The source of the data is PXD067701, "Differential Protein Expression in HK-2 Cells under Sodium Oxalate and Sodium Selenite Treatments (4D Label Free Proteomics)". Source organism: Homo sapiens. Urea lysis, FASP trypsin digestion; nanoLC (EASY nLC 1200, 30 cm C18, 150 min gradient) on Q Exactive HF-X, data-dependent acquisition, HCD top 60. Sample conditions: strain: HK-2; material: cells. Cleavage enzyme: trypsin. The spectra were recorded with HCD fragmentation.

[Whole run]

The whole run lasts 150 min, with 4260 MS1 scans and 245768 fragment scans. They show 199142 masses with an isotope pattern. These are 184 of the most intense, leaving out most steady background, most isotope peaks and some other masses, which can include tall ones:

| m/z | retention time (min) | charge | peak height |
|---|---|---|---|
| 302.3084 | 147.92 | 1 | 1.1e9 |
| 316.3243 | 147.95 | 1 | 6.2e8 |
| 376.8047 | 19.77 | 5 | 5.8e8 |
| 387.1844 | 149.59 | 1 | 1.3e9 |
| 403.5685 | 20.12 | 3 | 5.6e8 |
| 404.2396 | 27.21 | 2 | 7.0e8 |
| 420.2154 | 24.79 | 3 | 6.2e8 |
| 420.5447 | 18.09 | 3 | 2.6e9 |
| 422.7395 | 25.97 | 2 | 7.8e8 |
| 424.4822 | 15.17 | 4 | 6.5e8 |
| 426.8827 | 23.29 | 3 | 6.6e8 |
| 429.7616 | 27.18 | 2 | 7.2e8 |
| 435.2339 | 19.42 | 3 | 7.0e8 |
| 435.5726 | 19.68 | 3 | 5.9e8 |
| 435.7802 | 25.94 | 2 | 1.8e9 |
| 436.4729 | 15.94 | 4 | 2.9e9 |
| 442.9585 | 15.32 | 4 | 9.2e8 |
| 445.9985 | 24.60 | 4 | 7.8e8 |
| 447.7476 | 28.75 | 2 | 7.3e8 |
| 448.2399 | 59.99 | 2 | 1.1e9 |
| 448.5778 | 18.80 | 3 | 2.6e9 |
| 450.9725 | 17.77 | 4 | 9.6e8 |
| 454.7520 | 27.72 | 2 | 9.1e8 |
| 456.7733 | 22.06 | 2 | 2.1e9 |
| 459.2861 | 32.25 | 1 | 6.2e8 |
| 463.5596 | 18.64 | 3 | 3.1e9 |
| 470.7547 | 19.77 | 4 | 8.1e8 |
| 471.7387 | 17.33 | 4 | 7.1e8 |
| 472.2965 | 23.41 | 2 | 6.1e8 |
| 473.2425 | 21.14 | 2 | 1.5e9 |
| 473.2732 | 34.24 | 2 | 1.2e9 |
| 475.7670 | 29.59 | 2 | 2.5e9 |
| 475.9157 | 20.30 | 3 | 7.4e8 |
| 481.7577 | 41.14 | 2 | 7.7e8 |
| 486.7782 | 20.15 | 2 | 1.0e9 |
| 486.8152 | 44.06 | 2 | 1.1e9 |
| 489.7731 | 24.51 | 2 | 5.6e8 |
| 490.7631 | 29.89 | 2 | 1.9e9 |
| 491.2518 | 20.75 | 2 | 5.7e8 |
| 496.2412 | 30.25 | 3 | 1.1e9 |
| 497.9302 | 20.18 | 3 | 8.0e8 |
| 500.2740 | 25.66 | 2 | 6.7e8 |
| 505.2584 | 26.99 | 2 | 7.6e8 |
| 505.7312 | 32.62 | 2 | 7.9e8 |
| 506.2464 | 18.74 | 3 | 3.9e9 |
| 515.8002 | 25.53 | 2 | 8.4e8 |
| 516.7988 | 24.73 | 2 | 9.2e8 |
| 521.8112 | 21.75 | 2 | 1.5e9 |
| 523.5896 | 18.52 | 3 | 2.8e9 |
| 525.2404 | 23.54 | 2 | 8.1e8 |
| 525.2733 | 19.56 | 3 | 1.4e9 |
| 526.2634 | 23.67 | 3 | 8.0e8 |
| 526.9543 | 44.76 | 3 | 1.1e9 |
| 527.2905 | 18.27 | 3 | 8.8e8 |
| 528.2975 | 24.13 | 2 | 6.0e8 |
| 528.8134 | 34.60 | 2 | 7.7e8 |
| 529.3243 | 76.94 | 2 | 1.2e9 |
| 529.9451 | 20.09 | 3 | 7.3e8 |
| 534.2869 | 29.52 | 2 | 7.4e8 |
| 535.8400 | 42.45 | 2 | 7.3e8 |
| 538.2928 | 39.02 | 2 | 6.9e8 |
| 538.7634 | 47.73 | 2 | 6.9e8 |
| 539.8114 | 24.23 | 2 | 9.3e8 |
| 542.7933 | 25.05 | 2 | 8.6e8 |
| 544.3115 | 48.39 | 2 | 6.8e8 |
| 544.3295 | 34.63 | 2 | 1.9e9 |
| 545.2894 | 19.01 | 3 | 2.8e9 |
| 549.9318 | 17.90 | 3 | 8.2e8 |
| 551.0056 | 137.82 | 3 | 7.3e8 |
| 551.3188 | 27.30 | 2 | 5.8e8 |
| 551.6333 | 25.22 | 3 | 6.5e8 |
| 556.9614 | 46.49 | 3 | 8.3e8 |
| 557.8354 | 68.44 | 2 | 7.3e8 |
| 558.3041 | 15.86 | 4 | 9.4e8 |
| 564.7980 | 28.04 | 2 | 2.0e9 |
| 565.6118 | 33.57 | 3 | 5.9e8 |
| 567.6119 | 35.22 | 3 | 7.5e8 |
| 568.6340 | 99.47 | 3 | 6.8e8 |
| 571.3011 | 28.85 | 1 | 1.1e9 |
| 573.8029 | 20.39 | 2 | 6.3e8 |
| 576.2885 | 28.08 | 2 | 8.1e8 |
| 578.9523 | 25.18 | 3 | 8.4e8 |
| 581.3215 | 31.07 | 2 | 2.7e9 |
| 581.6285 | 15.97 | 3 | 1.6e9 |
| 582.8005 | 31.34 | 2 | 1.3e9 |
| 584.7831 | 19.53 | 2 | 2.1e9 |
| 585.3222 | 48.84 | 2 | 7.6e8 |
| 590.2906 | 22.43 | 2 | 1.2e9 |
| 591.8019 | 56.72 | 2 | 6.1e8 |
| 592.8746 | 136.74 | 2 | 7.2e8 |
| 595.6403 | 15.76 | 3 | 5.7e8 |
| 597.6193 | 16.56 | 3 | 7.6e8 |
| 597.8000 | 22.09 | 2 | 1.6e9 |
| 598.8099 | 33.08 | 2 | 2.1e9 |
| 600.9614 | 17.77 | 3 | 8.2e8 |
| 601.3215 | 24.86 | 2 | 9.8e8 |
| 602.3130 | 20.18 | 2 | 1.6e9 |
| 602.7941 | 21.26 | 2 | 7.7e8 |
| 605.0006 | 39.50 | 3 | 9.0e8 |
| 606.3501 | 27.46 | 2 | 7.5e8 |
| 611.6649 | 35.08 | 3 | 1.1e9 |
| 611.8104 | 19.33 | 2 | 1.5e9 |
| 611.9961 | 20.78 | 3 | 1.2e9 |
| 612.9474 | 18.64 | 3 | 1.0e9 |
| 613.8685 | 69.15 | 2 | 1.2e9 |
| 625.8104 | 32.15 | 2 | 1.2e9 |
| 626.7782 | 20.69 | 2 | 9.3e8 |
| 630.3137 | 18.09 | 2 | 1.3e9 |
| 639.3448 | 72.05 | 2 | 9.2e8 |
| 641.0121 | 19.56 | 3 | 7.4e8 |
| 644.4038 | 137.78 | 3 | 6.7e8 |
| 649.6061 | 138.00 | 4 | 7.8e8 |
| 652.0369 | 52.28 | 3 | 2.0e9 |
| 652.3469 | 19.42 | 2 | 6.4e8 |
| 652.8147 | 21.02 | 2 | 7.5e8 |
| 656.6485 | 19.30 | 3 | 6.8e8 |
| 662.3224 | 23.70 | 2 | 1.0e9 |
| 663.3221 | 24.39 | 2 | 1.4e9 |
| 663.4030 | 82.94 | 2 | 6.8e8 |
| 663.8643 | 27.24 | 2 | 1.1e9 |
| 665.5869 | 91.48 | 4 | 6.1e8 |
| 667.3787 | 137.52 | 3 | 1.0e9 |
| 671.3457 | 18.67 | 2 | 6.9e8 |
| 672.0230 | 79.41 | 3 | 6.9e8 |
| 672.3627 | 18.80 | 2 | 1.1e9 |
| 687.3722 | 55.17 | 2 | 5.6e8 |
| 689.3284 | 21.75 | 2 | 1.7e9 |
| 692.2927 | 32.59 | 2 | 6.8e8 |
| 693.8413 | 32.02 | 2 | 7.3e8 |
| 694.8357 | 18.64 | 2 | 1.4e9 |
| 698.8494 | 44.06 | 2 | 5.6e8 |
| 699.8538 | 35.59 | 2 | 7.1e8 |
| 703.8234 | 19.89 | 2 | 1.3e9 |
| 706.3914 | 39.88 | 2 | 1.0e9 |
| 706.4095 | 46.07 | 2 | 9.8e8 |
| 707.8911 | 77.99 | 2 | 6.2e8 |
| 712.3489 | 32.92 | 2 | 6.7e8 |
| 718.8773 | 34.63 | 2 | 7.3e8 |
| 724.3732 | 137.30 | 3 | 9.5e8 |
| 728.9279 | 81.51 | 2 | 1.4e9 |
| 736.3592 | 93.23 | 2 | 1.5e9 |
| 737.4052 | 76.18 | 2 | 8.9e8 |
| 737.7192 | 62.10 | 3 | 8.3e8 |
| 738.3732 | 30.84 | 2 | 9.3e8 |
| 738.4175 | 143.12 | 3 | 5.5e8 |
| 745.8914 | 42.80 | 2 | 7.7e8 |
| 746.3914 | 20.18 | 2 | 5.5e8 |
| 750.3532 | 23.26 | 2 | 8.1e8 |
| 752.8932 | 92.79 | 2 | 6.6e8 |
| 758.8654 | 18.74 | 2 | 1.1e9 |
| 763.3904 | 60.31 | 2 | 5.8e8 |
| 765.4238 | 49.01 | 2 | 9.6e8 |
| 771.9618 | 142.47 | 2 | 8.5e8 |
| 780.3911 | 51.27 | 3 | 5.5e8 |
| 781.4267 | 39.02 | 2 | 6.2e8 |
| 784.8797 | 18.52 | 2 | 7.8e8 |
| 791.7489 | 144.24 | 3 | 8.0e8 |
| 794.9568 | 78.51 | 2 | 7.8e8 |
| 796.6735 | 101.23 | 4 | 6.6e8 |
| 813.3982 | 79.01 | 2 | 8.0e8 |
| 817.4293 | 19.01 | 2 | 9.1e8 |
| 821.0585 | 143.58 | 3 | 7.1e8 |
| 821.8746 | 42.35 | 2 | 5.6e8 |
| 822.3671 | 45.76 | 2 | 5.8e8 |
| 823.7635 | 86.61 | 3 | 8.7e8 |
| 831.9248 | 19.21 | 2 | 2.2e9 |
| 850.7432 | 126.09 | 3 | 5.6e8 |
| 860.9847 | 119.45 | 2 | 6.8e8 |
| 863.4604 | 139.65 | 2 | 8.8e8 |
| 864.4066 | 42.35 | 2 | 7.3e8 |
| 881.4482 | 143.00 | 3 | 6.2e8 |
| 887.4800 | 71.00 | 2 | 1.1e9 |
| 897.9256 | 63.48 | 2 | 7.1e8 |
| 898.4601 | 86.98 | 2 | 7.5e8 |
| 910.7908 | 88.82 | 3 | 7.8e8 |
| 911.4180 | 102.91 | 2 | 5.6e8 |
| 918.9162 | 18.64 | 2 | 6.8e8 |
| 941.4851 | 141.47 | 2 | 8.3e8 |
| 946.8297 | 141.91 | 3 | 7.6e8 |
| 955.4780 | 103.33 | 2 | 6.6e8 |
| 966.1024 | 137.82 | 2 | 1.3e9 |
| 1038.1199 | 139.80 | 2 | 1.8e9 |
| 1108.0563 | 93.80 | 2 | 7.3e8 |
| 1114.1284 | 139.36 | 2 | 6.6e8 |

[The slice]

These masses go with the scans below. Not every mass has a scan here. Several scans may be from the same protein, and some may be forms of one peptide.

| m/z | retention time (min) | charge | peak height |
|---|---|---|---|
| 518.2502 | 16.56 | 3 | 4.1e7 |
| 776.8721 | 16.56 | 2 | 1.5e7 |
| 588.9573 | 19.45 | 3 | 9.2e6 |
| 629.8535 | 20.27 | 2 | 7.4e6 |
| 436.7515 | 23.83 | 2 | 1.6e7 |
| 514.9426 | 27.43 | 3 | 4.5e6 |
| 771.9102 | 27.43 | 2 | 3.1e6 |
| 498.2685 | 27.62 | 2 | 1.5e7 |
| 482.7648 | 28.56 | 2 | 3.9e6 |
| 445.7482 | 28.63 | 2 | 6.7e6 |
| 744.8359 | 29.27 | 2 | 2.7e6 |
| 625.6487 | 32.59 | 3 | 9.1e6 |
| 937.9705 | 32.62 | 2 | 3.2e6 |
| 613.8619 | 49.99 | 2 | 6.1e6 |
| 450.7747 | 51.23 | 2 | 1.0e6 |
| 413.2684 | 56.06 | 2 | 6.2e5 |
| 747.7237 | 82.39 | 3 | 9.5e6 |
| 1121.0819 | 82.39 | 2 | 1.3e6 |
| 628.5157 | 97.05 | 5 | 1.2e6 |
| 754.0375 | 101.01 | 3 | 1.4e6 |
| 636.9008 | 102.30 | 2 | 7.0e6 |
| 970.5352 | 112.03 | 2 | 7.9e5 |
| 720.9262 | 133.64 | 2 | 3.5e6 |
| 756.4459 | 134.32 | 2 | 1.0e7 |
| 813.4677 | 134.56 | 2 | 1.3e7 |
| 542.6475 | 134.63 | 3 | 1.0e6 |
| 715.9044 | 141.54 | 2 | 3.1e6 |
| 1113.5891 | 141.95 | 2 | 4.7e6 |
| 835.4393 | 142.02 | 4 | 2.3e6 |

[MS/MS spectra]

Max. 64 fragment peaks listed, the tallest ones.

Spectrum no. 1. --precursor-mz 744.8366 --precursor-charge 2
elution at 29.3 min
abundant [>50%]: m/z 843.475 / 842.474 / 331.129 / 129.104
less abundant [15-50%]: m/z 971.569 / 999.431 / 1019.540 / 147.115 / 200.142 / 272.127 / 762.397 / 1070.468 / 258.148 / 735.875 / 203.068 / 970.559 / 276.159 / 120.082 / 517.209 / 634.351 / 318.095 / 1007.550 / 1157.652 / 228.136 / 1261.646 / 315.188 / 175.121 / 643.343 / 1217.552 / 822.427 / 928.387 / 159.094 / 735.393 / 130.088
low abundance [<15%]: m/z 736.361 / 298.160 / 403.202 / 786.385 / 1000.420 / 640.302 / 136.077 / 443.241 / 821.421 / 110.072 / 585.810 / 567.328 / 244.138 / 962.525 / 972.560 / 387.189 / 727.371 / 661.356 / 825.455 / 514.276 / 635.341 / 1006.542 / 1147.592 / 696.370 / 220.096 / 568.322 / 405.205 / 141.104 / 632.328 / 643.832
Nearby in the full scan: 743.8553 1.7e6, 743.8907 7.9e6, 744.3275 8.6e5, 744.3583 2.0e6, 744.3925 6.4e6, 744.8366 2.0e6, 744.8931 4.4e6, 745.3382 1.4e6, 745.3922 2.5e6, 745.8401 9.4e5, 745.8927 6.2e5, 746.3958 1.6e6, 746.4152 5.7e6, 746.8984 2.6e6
Candidates:
  DGVFAAC[Carbamidomethyl]QSGSFDK (confidence 90%)
Protein: Replication factor C subunit 4 (RFC4, P35249)
Peak assignments:
120.082	imm(F)
129.104	y1-18
130.088	y1-17
147.115	y1
272.127	b3
640.302	y6
928.387	y8
999.431	y9
1070.468	y10

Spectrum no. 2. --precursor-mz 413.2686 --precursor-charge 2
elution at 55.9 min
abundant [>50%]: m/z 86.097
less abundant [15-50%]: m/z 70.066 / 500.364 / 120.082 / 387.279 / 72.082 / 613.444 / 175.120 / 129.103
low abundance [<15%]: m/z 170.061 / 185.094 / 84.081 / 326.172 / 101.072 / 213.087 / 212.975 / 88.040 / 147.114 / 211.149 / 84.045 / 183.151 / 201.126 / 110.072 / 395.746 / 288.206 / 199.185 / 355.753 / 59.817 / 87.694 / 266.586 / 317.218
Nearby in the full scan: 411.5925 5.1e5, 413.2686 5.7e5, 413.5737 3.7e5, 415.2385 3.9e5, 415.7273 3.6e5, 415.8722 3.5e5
Candidates:
  DPLIVLR (confidence 99%)
Protein: Integrator complex subunit 2 (INTS2, Q9H0H0)
Peak assignments:
70.066	imm(P)
72.082	imm(V)
86.097	imm(L/I)
88.040	a1
175.120	y1
185.094	a2
213.087	b2
288.206	y2
326.172	b3
355.753	y6^2+
387.279	y3
500.364	y4
613.444	y5

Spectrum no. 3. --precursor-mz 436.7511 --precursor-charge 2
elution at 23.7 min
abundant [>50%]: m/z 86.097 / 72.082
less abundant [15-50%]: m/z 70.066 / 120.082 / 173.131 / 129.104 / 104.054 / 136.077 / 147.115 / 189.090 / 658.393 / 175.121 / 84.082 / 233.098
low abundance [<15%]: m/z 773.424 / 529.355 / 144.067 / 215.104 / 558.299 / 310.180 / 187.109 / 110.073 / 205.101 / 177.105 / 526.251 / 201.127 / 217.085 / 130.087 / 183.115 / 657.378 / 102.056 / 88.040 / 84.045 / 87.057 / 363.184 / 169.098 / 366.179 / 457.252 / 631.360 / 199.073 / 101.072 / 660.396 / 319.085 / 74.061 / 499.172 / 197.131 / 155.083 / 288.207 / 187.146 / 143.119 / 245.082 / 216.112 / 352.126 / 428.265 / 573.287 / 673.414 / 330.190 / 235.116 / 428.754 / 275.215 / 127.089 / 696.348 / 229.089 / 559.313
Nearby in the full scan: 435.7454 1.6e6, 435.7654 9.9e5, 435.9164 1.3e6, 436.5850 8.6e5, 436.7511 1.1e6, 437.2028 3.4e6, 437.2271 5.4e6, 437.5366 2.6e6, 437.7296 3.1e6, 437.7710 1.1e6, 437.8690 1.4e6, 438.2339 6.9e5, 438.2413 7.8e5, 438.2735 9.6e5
Candidates:
  VDEGALLR (confidence 75%)
  another sequence or form (confidence 25%)
Protein: D-3-phosphoglycerate dehydrogenase (PHGDH, O43175), if the peptide is right
Peak assignments:
72.082	imm(V)
84.045	imm(E-18)
86.097	imm(L/I)
88.040	imm(D)
102.056	imm(E)
175.121	y1
187.109	a2
215.104	b2
288.207	y2
529.355	y5
658.393	y6
773.424	y7

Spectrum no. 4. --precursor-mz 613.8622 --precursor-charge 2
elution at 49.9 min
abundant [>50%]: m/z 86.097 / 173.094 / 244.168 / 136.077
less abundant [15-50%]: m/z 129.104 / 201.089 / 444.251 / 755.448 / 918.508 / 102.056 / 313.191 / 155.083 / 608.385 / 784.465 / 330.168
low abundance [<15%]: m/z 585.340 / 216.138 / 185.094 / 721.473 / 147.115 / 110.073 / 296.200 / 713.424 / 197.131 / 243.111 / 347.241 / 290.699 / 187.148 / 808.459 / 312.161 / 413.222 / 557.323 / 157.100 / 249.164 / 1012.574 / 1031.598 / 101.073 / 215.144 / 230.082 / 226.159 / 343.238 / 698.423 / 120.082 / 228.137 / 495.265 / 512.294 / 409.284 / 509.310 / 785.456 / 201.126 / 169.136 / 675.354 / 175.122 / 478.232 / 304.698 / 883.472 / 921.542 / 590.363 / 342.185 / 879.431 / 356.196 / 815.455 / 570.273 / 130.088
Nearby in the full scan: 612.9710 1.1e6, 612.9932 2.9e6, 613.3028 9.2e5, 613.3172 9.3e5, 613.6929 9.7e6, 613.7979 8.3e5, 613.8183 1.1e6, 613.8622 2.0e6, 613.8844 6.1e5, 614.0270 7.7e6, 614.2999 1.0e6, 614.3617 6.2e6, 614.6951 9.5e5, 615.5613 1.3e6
Candidates:
  ITDIAGVIPAEK (confidence 99%)
Protein: Replication factor C subunit 4 (RFC4, P35249)
Peak assignments:
86.097	imm(L/I)
102.056	imm(E)
129.104	y1-18
130.088	y1-17
147.115	y1
187.148	a2
197.131	b2-18
215.144	b2
228.137	int. AGV
312.161	b3-18
330.168	b3
444.251	y4
557.323	y5
713.424	y7
784.465	y8
1012.574	y10

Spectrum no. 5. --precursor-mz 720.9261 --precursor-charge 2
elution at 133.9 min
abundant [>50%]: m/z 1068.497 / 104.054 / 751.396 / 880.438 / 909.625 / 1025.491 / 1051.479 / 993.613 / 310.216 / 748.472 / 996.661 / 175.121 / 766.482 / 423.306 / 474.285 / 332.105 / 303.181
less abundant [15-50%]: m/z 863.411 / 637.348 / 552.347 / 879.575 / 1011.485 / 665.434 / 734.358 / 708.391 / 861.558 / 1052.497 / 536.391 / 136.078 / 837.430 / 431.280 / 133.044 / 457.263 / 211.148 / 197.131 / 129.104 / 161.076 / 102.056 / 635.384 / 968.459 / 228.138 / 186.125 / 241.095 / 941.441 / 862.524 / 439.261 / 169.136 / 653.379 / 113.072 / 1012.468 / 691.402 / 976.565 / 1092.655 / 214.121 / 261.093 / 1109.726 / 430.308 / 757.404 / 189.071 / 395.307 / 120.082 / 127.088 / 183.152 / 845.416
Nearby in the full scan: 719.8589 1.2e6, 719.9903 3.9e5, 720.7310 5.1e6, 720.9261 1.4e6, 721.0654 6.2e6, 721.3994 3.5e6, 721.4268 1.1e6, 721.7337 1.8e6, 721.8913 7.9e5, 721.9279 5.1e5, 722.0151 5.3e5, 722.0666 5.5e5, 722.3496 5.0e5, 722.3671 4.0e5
Candidates:
  GNC[Carbamidomethyl]LSPAVIVGLLK (confidence 80%)
  another sequence or form (confidence 20%)
Protein: D-3-phosphoglycerate dehydrogenase (PHGDH, O43175), if the peptide is right
Peak assignments:
129.104	y1-18
133.044	imm(C(cam))
332.105	b3
430.308	y4
635.384	y12^2+
909.625	y9
996.661	y10
1109.726	y11

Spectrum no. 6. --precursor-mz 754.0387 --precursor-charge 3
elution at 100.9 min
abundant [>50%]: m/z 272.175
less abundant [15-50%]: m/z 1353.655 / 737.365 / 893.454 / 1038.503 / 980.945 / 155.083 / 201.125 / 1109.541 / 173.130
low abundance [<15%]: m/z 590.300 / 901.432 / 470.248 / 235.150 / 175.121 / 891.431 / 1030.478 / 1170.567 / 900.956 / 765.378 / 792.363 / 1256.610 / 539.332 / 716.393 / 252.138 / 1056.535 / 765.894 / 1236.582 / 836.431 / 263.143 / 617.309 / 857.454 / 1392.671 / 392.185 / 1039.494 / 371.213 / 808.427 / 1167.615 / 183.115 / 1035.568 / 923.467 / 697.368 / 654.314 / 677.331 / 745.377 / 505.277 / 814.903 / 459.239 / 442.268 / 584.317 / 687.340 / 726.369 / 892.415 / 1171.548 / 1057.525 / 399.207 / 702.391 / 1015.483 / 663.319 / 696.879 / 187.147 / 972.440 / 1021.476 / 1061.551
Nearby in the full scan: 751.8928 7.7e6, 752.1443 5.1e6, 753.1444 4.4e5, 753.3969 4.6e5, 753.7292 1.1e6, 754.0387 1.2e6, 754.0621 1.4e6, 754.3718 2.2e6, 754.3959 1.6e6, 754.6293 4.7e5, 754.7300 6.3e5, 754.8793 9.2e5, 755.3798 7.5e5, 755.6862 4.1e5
Candidates:
  VTVC[Carbamidomethyl]GDVHGQFHDLMELFR (confidence 90%)
Protein: Serine/threonine-protein phosphatase 2A catalytic subunit alpha isoform (PPP2CA, P67775) (or a close relative)
Peak assignments:
173.130	a2
175.121	y1
183.115	b2-18
201.125	b2
765.378	y12^2+
808.427	y6
814.903	y13^2+
892.415	y15-17^2+
923.467	y7
972.440	y16-17^2+
980.945	y16^2+
1021.476	y17-18^2+
1030.478	y17^2+
1392.671	y11

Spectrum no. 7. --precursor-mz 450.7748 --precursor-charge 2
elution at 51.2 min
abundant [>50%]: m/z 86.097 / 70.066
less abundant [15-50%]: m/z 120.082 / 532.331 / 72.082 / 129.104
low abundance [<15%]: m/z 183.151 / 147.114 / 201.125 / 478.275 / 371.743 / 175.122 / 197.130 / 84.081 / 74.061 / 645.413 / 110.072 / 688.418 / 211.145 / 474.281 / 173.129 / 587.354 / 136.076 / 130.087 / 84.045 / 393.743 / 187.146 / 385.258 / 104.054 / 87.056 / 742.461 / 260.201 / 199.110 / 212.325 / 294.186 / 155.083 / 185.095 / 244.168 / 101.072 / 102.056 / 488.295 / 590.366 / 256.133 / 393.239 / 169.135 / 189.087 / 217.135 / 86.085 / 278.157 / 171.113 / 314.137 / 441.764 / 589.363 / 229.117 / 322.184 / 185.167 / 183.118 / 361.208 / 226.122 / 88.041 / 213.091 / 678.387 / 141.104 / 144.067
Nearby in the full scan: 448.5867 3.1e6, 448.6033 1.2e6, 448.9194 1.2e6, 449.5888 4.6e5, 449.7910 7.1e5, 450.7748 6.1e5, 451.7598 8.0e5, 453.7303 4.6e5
Candidates:
  TGPLFLPR (confidence 75%)
  another sequence or form (confidence 25%)
Protein: Endonuclease G, mitochondrial (ENDOG, Q14249), if the peptide is right
Peak assignments:
70.066	imm(P)
74.061	a1
86.097	imm(L/I)
120.082	imm(F)
155.083	int. GP
175.122	y1
183.151	int. PL-28
211.145	int. PL
256.133	b3
371.743	y6^2+
385.258	y3
441.764	prec-18^2+
532.331	y4
645.413	y5
742.461	y6

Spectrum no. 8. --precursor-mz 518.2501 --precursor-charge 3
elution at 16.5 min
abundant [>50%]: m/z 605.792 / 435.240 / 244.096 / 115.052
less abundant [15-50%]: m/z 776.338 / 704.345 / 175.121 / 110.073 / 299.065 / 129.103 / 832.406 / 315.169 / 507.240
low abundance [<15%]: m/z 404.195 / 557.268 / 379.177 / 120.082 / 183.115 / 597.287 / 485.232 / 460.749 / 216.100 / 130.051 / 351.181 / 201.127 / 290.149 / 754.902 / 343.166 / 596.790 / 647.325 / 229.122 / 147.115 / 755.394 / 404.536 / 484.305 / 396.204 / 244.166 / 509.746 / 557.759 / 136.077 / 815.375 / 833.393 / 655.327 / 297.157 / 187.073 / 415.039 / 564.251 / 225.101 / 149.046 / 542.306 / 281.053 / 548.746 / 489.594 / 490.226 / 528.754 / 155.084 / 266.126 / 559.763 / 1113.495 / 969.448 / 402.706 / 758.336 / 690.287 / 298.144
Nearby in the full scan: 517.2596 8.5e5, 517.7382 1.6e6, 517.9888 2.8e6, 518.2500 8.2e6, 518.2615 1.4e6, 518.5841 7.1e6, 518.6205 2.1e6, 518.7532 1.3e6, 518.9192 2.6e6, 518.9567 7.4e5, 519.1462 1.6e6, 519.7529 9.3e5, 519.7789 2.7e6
Candidates:
  GGEVPGSHQGPDPYR (confidence 99%)
Protein: Transmembrane protein 205 (TMEM205, Q6UW68)
Peak assignments:
110.073	imm(H)
115.052	b2
136.077	imm(Y)
155.084	int. PG
175.121	y1
187.073	int. GE
201.127	int. EV-28
216.100	a3
225.101	int. SH
229.122	int. EV
244.096	b3
266.126	int. HQ
315.169	a4
343.166	b4
379.177	int. PGSH
435.240	y3
485.232	y8^2+
507.240	int. PGSHQ
528.754	y9^2+
548.746	y10-17^2+
557.268	y10^2+
596.790	y11-18^2+
597.287	y11-18^2+ isotope
605.792	y11^2+
647.325	y5
655.327	y12^2+
704.345	y6
815.375	y7-17
832.406	y7

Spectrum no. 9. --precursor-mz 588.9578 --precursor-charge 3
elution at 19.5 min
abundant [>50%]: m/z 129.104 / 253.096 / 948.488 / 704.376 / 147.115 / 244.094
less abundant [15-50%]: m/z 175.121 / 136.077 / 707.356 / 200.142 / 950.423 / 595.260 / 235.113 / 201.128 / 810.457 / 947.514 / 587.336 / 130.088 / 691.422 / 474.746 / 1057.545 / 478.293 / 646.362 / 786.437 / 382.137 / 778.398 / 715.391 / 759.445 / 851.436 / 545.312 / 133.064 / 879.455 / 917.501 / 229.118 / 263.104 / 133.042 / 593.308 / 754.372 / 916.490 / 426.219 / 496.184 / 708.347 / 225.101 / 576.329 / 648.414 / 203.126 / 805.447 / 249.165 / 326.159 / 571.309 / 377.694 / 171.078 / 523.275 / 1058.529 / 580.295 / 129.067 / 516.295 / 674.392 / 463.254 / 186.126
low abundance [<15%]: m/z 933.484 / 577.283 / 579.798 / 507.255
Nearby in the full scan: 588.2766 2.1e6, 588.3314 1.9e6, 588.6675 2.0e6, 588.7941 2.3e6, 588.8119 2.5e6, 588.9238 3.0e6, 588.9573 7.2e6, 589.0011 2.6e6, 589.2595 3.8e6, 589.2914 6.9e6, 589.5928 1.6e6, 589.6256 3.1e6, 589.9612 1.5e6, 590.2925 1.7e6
Candidates:
  DHENVISC[Carbamidomethyl]PHLGASTK (confidence 90%)
Protein: D-3-phosphoglycerate dehydrogenase (PHGDH, O43175)
Peak assignments:
129.104	y1-18
130.088	y1-17
147.115	y1
225.101	a2
253.096	b2
382.137	b3
463.254	y5
496.184	b4
576.329	y6
577.283	y11-17^2+
595.260	b10^2+
708.347	b6
810.457	y8

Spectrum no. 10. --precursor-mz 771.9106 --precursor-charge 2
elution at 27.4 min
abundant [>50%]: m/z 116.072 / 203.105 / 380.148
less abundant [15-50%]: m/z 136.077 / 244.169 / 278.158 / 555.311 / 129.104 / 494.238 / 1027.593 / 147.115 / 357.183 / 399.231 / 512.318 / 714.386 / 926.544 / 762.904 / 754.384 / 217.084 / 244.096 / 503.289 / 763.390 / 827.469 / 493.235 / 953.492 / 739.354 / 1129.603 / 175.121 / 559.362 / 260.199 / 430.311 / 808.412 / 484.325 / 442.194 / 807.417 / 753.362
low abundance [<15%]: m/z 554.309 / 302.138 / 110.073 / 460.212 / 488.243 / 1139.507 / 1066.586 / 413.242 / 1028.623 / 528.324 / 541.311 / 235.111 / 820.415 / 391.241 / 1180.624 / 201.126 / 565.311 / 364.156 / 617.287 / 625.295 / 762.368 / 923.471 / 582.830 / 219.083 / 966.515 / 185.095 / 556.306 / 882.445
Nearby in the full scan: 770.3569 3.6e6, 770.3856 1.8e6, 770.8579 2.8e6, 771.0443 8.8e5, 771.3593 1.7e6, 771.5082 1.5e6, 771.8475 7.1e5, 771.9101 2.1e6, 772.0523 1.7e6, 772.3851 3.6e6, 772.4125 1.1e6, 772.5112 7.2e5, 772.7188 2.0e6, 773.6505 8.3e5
Candidates:
  YTNHTVLPEALER (confidence 90%)
Protein: Glycogen phosphorylase, brain form (PYGB, P11216) (or a close relative)
Peak assignments:
110.073	imm(H)
136.077	imm(Y)
175.121	y1
582.830	y10^2+
714.386	y6
762.904	prec-18^2+
763.390	prec-17^2+
827.469	y7
926.544	y8
1027.593	y9

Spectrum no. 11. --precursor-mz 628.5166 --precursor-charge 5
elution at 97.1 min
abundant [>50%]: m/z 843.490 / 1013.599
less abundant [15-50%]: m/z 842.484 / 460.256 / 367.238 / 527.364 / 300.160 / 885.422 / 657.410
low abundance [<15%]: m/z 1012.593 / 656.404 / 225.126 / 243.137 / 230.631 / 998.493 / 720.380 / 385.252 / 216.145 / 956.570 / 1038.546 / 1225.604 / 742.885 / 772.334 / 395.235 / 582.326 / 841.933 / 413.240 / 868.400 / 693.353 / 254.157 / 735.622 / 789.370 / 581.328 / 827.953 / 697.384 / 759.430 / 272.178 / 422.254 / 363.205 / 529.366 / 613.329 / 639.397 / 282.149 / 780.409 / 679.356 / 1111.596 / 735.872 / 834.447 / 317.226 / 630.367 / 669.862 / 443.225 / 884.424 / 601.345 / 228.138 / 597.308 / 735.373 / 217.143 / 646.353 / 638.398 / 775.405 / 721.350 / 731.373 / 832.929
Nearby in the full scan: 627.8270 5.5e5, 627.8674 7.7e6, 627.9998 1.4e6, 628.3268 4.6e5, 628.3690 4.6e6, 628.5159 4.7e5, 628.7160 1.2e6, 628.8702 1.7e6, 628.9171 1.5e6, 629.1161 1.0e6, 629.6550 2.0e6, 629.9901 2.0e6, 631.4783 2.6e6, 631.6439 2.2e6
Candidates:
  ISPLFGHLDMHSGAQSGPMHGFGFGLPTSR (confidence 60%)
  another sequence or form (confidence 40%)
Protein: Branched-chain alpha-ketoacid dehydrogenase kinase (BCKDK, O14874), if the peptide is right
Peak assignments:
230.631	y4^2+
363.205	y3
443.225	y4-17
460.256	y4
613.329	y6-17
630.367	y6
693.353	y13-18^2+
759.430	y7-18
834.447	y8
868.400	b17^2+
1038.546	y10
Likely also present: ELGIWEPLAVK, 2+, precursor 627.87. Ions: b2 243.137, b3 300.160, b4 413.240, y6 656.404, y7 842.484, y9 1012.593

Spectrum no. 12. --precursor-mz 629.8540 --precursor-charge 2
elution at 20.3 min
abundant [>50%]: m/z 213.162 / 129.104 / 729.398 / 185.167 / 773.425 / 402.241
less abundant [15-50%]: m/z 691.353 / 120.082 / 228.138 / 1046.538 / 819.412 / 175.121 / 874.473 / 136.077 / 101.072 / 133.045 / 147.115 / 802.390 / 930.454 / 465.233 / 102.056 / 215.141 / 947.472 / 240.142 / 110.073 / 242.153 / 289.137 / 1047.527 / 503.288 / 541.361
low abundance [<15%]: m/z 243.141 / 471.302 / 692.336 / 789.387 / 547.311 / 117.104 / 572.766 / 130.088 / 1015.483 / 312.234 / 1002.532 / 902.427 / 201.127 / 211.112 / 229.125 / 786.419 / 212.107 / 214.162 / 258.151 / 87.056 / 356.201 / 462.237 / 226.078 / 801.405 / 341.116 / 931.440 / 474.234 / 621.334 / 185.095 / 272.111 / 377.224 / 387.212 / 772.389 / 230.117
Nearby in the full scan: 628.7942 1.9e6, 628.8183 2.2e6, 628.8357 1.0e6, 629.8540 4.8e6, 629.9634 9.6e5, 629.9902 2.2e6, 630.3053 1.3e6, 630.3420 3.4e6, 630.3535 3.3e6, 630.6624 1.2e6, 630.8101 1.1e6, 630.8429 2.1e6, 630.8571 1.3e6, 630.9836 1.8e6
Candidates:
  IVVQQGMTPSAK (confidence 99%)
Protein: DNA-directed RNA polymerases I, II, and III subunit RPABC1 (POLR2E, P19388)
Peak assignments:
101.072	imm(Q)
129.104	y1-18
130.088	y1-17
147.115	y1
185.167	a2
201.127	y2-17
213.162	b2
312.234	b3
402.241	y4
465.233	y9-18^2+
474.234	y9^2+
503.288	y5
621.334	prec-17^2+
691.353	y7
801.405	y8-18
802.390	y8-17
819.412	y8
930.454	y9-17
947.472	y9
1046.538	y10

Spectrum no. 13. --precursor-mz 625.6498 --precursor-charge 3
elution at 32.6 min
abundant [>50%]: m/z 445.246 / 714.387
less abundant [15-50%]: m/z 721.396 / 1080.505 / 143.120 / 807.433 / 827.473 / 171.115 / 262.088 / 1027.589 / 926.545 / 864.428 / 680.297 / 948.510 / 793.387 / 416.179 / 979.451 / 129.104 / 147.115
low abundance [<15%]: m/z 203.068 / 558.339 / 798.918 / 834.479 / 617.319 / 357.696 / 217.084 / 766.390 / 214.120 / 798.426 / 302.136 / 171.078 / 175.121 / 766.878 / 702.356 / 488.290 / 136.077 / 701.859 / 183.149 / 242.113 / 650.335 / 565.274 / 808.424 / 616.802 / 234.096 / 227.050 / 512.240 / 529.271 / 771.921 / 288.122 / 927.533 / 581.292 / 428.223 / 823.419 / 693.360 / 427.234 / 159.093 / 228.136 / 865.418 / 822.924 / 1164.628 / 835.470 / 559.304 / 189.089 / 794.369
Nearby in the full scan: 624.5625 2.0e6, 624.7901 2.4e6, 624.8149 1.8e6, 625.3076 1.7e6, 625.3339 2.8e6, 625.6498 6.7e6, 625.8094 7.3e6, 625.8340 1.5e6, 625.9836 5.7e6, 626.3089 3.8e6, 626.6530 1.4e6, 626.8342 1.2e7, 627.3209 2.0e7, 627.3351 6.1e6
Compared with scan 10, this peptide measures about 332.12 Da heavier. Recurring here: scan 10's y1, y6, y7, y8 and y9.
Candidates:
  TC[Carbamidomethyl]AYTNHTVLPEALER (confidence 99%)
Protein: Glycogen phosphorylase, brain form (PYGB, P11216) (or a close relative)
Peak assignments:
136.077	imm(Y)
175.121	y1
234.096	a2
262.088	b2
357.696	y6^2+
488.290	y4
714.387	y6
771.921	y13^2+
798.426	y14-18^2+
798.918	y14-17^2+
807.433	y14^2+
827.473	y7
926.545	y8
1027.589	y9

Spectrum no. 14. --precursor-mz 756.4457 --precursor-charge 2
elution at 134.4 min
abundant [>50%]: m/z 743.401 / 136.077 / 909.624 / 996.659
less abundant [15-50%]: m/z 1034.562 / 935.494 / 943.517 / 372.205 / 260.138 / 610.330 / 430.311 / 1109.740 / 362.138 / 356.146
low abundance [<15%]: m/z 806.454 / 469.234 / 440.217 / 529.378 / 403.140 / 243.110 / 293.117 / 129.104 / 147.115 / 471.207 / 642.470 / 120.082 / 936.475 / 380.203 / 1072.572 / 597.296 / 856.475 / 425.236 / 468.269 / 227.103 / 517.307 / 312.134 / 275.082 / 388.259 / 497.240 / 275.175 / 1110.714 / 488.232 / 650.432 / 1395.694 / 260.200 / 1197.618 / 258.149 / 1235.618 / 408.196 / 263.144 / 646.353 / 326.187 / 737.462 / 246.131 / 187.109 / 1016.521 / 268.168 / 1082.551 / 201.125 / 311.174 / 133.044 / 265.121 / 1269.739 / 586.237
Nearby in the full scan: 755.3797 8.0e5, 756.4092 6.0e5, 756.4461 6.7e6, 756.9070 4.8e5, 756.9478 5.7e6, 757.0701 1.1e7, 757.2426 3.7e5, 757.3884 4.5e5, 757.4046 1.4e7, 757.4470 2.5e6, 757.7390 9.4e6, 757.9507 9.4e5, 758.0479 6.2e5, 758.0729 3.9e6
Candidates:
  AGNC[Carbamidomethyl]LSPAVIVGLLK (confidence 99%)
Protein: D-3-phosphoglycerate dehydrogenase (PHGDH, O43175)
Peak assignments:
129.104	y1-18
133.044	imm(C(cam))
147.115	y1
243.110	b3
260.200	y2
268.168	int. PAV
403.140	b4
430.311	y4
529.378	y5
586.237	b6-17
642.470	y6
909.624	y9
996.659	y10
1082.551	b11
1109.740	y11
1269.739	y12

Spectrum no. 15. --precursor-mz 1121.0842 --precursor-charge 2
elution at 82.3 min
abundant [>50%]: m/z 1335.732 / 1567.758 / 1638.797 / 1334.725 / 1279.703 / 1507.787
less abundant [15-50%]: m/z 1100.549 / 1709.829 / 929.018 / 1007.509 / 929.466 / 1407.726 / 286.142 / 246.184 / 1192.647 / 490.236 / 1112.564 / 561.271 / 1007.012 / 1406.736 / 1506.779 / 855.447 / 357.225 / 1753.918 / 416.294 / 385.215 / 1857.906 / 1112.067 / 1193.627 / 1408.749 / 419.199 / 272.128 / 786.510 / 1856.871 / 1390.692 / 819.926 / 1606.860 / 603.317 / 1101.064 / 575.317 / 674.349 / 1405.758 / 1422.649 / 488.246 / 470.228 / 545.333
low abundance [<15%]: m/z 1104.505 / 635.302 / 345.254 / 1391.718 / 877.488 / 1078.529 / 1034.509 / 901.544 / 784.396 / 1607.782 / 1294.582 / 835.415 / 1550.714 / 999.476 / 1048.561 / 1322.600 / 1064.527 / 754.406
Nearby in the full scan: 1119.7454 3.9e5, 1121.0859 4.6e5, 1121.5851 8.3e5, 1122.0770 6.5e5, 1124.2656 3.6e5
Candidates:
  IDGVFAAC[Carbamidomethyl]QSGSFDKLEAVVK (confidence 99%)
Protein: Replication factor C subunit 4 (RFC4, P35249)
Peak assignments:
246.184	y2
272.128	int. DGV
286.142	b3
345.254	y3
385.215	b4
416.294	y4
545.333	y5
603.317	b6
674.349	b7
784.396	y14^2+
786.510	y7
819.926	y15^2+
901.544	y8
1007.012	y19^2+
1007.509	y19^2+ isotope
1064.527	y20^2+
1112.067	prec-18^2+
1112.564	prec-17^2+
1192.647	y11
1279.703	y12
1322.600	b13-18
1407.726	y13
1567.758	y14
1638.797	y15
1709.829	y16

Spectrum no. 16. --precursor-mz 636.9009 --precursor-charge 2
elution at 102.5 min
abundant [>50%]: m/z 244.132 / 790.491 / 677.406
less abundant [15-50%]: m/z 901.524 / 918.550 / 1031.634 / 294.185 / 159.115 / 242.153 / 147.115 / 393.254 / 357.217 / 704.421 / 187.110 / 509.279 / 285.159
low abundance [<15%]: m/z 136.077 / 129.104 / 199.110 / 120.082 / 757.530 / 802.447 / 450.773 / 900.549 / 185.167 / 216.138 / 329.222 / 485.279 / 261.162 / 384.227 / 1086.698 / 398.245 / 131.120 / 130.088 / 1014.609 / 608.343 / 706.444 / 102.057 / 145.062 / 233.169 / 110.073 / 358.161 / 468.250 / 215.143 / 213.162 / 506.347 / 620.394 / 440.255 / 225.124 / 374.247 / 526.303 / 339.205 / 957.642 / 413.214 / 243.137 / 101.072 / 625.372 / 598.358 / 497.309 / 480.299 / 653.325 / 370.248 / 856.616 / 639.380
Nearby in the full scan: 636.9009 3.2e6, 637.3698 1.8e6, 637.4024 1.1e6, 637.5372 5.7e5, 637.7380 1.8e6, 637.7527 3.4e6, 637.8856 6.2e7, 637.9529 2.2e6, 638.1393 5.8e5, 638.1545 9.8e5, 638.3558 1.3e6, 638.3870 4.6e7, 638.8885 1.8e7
Candidates:
  SVETVTLLVALK (confidence 55%)
  another sequence or form (confidence 45%)
Protein: Serine/threonine-protein phosphatase 2A catalytic subunit alpha isoform (PPP2CA, P67775) (or a close relative), if the peptide is right
Peak assignments:
102.057	imm(E)
129.104	y1-18
130.088	y1-17
147.115	y1
159.115	a2
187.110	b2
757.530	y7
957.642	y9
1086.698	y10

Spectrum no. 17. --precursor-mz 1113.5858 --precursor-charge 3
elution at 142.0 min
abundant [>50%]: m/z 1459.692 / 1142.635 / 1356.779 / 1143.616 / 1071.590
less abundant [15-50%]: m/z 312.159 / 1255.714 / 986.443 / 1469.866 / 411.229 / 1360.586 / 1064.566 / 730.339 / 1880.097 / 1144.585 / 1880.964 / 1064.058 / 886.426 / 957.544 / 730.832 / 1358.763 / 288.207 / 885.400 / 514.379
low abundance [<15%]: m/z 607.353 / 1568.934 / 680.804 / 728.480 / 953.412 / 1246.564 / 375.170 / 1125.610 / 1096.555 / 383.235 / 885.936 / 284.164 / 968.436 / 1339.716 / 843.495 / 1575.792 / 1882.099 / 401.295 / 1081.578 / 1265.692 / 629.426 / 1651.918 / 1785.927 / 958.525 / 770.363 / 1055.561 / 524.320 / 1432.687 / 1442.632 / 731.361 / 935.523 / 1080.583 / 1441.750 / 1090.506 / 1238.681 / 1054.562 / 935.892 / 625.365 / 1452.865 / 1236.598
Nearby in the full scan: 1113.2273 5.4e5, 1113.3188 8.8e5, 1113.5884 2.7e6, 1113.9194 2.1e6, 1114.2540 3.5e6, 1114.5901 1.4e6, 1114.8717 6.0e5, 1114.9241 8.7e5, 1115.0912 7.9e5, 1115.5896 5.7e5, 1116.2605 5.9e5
Candidates:
  ATMESHLDTPYNVPDVVITIANNDVDLIIR (confidence 90%)
Protein: Branched-chain alpha-ketoacid dehydrogenase kinase (BCKDK, O14874)
Peak assignments:
288.207	y2
312.159	int. VPD
375.170	int. PYN
401.295	y3
411.229	int. VPDV
514.379	y4
625.365	int. PDVVIT
680.804	b12^2+
728.480	y6
730.339	b13^2+
770.363	b7
843.495	y7
885.400	b8
957.544	y8
968.436	b9-18
986.443	b9
1054.562	y9-17
1055.561	y9-17 isotope
1071.590	y9
1125.610	y10-17
1142.635	y10
1238.681	y11-17
1246.564	b11
1255.714	y11
1339.716	y12-17
1356.779	y12
1360.586	b12
1442.632	b13-17
1459.692	b13
1469.866	y13
1568.934	y14
1880.097	y17

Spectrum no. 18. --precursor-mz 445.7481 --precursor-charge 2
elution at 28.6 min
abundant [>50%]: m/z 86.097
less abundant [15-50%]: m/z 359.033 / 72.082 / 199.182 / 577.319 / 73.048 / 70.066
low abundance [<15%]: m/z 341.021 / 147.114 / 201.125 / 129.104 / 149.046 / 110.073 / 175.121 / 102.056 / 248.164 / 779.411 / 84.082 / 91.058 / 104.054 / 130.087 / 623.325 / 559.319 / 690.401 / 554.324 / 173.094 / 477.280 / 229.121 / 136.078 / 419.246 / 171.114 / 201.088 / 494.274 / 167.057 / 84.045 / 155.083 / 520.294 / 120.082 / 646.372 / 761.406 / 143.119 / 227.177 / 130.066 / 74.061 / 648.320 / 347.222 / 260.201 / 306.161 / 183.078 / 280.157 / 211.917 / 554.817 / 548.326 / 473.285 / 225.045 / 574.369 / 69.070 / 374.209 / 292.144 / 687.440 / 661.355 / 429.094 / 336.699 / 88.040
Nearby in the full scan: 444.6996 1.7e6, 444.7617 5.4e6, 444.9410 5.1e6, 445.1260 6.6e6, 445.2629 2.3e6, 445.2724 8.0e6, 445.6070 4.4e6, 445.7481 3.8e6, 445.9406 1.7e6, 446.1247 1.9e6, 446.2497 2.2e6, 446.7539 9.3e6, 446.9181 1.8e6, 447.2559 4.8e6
Candidates:
  EALGTLMR (confidence 90%)
Protein: D-3-phosphoglycerate dehydrogenase (PHGDH, O43175)
Peak assignments:
74.061	imm(T)
84.045	imm(E-18)
86.097	imm(L/I)
102.056	a1
104.054	imm(M)
173.094	a2
175.121	y1
183.078	b2-18
201.088	b2
280.157	y5-18^2+
306.161	y2
336.699	y6-18^2+
419.246	y3
520.294	y4
577.319	y5
690.401	y6

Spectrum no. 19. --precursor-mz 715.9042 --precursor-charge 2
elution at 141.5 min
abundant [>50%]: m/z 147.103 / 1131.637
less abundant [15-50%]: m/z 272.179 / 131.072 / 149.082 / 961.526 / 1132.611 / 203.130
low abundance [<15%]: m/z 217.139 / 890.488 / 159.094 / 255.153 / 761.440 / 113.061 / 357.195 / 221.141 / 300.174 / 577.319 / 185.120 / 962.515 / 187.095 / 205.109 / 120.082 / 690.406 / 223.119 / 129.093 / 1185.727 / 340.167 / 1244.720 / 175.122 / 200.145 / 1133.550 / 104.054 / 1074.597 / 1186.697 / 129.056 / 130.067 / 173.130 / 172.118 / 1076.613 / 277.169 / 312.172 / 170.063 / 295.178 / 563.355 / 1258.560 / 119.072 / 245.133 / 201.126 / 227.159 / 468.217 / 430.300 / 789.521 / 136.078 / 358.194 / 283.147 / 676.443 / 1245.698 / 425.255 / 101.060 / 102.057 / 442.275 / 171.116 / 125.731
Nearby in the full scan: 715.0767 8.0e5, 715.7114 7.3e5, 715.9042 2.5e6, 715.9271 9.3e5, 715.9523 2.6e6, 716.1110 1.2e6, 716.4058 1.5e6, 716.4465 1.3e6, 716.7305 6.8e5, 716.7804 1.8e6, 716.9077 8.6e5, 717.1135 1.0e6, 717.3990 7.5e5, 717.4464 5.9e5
Against scan 18, the neutral mass is about 540.31 Da heavier. Recurring here: scan 18's y1, y5 and y6.
Candidates:
  WIGLAEALGTLMR (confidence 99%)
Protein: D-3-phosphoglycerate dehydrogenase (PHGDH, O43175)
Peak assignments:
102.057	imm(E)
104.054	imm(M)
159.094	imm(W)
175.122	y1
272.179	a2
300.174	b2
357.195	b3
577.319	y5
690.406	y6
761.440	y7
890.488	y8
961.526	y9
1074.597	y10
1131.637	y11
1244.720	y12

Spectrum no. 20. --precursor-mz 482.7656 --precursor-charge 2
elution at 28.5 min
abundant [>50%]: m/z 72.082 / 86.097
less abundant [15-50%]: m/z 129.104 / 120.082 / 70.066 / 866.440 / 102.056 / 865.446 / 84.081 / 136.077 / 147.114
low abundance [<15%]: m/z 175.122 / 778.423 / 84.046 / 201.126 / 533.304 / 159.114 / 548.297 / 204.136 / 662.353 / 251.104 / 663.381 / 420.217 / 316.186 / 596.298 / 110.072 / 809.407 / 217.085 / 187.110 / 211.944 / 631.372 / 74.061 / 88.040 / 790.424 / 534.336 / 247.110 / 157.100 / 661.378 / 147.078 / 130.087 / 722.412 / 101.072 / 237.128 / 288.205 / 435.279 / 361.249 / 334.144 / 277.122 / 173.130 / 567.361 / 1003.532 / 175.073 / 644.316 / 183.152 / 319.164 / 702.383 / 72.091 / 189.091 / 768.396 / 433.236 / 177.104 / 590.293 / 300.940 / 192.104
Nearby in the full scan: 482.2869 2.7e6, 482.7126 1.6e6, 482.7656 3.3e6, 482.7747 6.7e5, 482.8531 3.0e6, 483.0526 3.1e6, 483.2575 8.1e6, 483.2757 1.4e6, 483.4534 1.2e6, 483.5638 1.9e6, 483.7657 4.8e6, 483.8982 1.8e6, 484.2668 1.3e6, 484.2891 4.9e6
Candidates:
  VSDEVFIR (confidence 95%)
Protein: Glycogen phosphorylase, brain form (PYGB, P11216)
Peak assignments:
72.082	imm(V)
84.046	imm(E-18)
86.097	imm(L/I)
88.040	imm(D)
102.056	imm(E)
120.082	imm(F)
159.114	a2
175.122	y1
187.110	b2
288.205	y2
433.236	y7^2+
435.279	y3
534.336	y4
663.381	y5
778.423	y6
865.446	y7

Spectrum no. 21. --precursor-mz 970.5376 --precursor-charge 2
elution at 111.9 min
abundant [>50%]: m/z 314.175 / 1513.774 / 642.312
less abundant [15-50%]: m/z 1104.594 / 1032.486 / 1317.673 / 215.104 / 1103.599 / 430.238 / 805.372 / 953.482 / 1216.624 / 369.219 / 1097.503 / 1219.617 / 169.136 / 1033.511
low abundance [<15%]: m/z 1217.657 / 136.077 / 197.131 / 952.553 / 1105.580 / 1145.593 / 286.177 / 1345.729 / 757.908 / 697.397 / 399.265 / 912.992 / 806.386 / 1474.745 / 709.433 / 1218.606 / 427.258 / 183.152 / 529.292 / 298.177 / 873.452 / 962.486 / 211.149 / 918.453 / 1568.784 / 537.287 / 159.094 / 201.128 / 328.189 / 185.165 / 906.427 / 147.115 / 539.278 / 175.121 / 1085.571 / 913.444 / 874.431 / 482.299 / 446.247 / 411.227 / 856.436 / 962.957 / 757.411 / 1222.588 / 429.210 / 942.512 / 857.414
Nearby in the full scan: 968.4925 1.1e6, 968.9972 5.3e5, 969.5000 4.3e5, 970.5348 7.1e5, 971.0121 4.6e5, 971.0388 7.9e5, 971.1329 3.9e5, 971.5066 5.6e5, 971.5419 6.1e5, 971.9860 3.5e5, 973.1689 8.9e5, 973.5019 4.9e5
Candidates:
  VDVIPVTAINLYPDGPEK (confidence 99%)
Protein: Glycoprotein integral membrane protein 1 (GINM1, Q9NU53)
Peak assignments:
136.077	imm(Y)
147.115	y1
169.136	int. PV-28
197.131	int. PV
215.104	b2
286.177	a3
298.177	int. PVT
314.175	b3
328.189	int. DVI
399.265	a4
427.258	b4
430.238	y4
482.299	int. PVTAI
642.312	y6
757.411	y14^2+
757.908	y14^2+ isotope
805.372	y7
918.453	y8
1032.486	y9
1145.593	y10
1216.624	y11
1317.673	y12
1513.774	y14

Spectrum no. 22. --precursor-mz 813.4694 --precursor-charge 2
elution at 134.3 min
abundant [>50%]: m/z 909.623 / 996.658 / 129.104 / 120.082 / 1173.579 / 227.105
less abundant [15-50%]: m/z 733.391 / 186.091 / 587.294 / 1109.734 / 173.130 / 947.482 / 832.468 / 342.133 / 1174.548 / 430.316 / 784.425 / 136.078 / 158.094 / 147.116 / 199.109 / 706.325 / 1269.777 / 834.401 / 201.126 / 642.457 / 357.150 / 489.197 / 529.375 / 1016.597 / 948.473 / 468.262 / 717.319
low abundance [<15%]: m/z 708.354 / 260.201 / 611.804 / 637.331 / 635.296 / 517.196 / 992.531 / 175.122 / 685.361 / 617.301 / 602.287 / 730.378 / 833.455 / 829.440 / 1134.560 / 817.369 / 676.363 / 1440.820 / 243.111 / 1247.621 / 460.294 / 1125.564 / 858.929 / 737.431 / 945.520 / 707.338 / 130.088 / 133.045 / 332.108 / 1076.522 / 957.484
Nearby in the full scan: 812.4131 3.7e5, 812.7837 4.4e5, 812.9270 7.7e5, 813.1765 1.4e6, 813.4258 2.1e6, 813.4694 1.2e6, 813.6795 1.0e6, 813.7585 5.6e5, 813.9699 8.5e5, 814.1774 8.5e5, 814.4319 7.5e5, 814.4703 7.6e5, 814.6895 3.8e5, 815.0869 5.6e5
Relative to scan 14, this peptide measures about 114.05 Da heavier. Recurring here: that scan's y1, y2, y5, y6, y9, y10 and y11. Moved by the same mass: scan 14's b3 to 357.150 (b4 here), b4 to 517.196 (b5 here).
Candidates:
  NAGNC[Carbamidomethyl]LSPAVIVGLLK (confidence 99%)
Protein: D-3-phosphoglycerate dehydrogenase (PHGDH, O43175)
Peak assignments:
129.104	y1-18
130.088	y1-17
133.045	imm(C(cam))
147.116	y1
158.094	a2
186.091	b2
243.111	b3
260.201	y2
332.108	int. GNC[Carbamidomethyl]
357.150	b4
517.196	b5
529.375	y5
642.457	y6
717.319	b7
909.623	y9
996.658	y10
1109.734	y11
1269.777	y12
1440.820	y14

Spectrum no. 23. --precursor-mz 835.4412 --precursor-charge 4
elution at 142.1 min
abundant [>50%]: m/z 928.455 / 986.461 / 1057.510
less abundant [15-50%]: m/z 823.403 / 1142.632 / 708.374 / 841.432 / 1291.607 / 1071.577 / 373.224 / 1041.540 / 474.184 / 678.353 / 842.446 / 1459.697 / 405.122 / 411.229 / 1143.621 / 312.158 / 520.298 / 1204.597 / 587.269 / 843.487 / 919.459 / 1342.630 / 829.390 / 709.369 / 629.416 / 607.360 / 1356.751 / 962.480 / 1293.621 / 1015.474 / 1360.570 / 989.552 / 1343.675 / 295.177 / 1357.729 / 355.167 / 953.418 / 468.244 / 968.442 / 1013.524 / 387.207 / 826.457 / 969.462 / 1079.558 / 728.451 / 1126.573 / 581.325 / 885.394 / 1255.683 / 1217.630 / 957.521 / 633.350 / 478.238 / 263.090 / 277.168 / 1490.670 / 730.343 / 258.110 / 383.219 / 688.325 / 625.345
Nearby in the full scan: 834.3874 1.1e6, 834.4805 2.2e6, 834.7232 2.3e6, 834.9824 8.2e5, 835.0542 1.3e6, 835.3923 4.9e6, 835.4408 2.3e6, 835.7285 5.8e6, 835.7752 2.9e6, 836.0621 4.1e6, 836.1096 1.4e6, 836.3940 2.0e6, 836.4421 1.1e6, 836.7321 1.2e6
The same neutral mass as scan 17, in a different charge state and at about the same time. Recurring here: scan 17's b8, b12, b13^2+, y7, y9, y10 and y12.
Candidates:
  ATMESHLDTPYNVPDVVITIANNDVDLIIR (confidence 90%)
Protein: Branched-chain alpha-ketoacid dehydrogenase kinase (BCKDK, O14874)
Peak assignments:
730.343	b13^2+
826.457	y7-17
843.487	y7
885.394	b8
957.521	y8
1071.577	y9
1142.632	y10
1255.683	y11
1356.751	y12
1360.570	b12

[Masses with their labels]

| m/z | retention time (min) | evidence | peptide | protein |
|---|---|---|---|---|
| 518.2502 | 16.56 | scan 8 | GGEVPGSHQGPDPYR | TMEM205 |
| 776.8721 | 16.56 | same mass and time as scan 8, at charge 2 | GGEVPGSHQGPDPYR | TMEM205 |
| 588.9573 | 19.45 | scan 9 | DHENVISC[Carbamidomethyl]PHLGASTK | PHGDH |
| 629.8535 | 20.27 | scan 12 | IVVQQGMTPSAK | POLR2E |
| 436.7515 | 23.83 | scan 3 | VDEGALLR (uncertain) | PHGDH, if the peptide is right |
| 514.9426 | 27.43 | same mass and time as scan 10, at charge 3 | YTNHTVLPEALER | PYGB (or a close relative) |
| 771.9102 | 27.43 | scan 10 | YTNHTVLPEALER | PYGB (or a close relative) |
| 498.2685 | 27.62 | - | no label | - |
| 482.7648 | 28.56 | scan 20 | VSDEVFIR | PYGB |
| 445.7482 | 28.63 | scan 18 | EALGTLMR | PHGDH |
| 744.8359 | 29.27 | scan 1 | DGVFAAC[Carbamidomethyl]QSGSFDK | RFC4 |
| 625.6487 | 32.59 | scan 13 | TC[Carbamidomethyl]AYTNHTVLPEALER | PYGB (or a close relative) |
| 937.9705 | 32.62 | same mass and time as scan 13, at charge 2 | TC[Carbamidomethyl]AYTNHTVLPEALER | PYGB (or a close relative) |
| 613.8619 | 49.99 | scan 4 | ITDIAGVIPAEK | RFC4 |
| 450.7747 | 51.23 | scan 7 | TGPLFLPR (uncertain) | ENDOG, if the peptide is right |
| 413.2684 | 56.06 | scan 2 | DPLIVLR | INTS2 |
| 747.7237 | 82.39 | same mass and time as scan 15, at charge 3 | IDGVFAAC[Carbamidomethyl]QSGSFDKLEAVVK | RFC4 |
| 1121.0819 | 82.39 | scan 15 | IDGVFAAC[Carbamidomethyl]QSGSFDKLEAVVK | RFC4 |
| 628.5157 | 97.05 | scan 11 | ISPLFGHLDMHSGAQSGPMHGFGFGLPTSR (uncertain) | BCKDK, if the peptide is right |
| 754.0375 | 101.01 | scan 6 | VTVC[Carbamidomethyl]GDVHGQFHDLMELFR | PPP2CA (or a close relative) |
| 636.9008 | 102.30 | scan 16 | SVETVTLLVALK (uncertain) | PPP2CA (or a close relative), if the peptide is right |
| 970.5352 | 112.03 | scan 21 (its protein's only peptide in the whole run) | VDVIPVTAINLYPDGPEK | GINM1 (rests on one peptide) |
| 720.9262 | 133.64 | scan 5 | GNC[Carbamidomethyl]LSPAVIVGLLK (uncertain) | PHGDH, if the peptide is right |
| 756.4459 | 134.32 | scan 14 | AGNC[Carbamidomethyl]LSPAVIVGLLK | PHGDH |
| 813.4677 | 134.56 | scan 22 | NAGNC[Carbamidomethyl]LSPAVIVGLLK | PHGDH |
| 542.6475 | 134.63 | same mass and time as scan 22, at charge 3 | NAGNC[Carbamidomethyl]LSPAVIVGLLK | PHGDH |
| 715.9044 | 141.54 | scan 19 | WIGLAEALGTLMR | PHGDH |
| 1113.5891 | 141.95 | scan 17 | ATMESHLDTPYNVPDVVITIANNDVDLIIR | BCKDK |
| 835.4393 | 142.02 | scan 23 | ATMESHLDTPYNVPDVVITIANNDVDLIIR | BCKDK |

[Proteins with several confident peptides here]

- Scans 1, 4 and 15: 3 peptides of Replication factor C subunit 4 (RFC4, P35249). These scans cover residues 262-294 of its 363 residues.
- Scans 9, 14, 18, 19 and 22: 5 peptides of D-3-phosphoglycerate dehydrogenase (PHGDH, O43175). These scans cover residues 274-289, 332-344 and 365-380 of its 533 residues. Scans 3 and 5 may belong here too.
- Scans 10, 13 and 20: 3 peptides of Glycogen phosphorylase, brain form (PYGB, P11216). These scans cover residues 372-387 and 526-533 of its 843 residues. 2 of the peptides could also come from a close relative.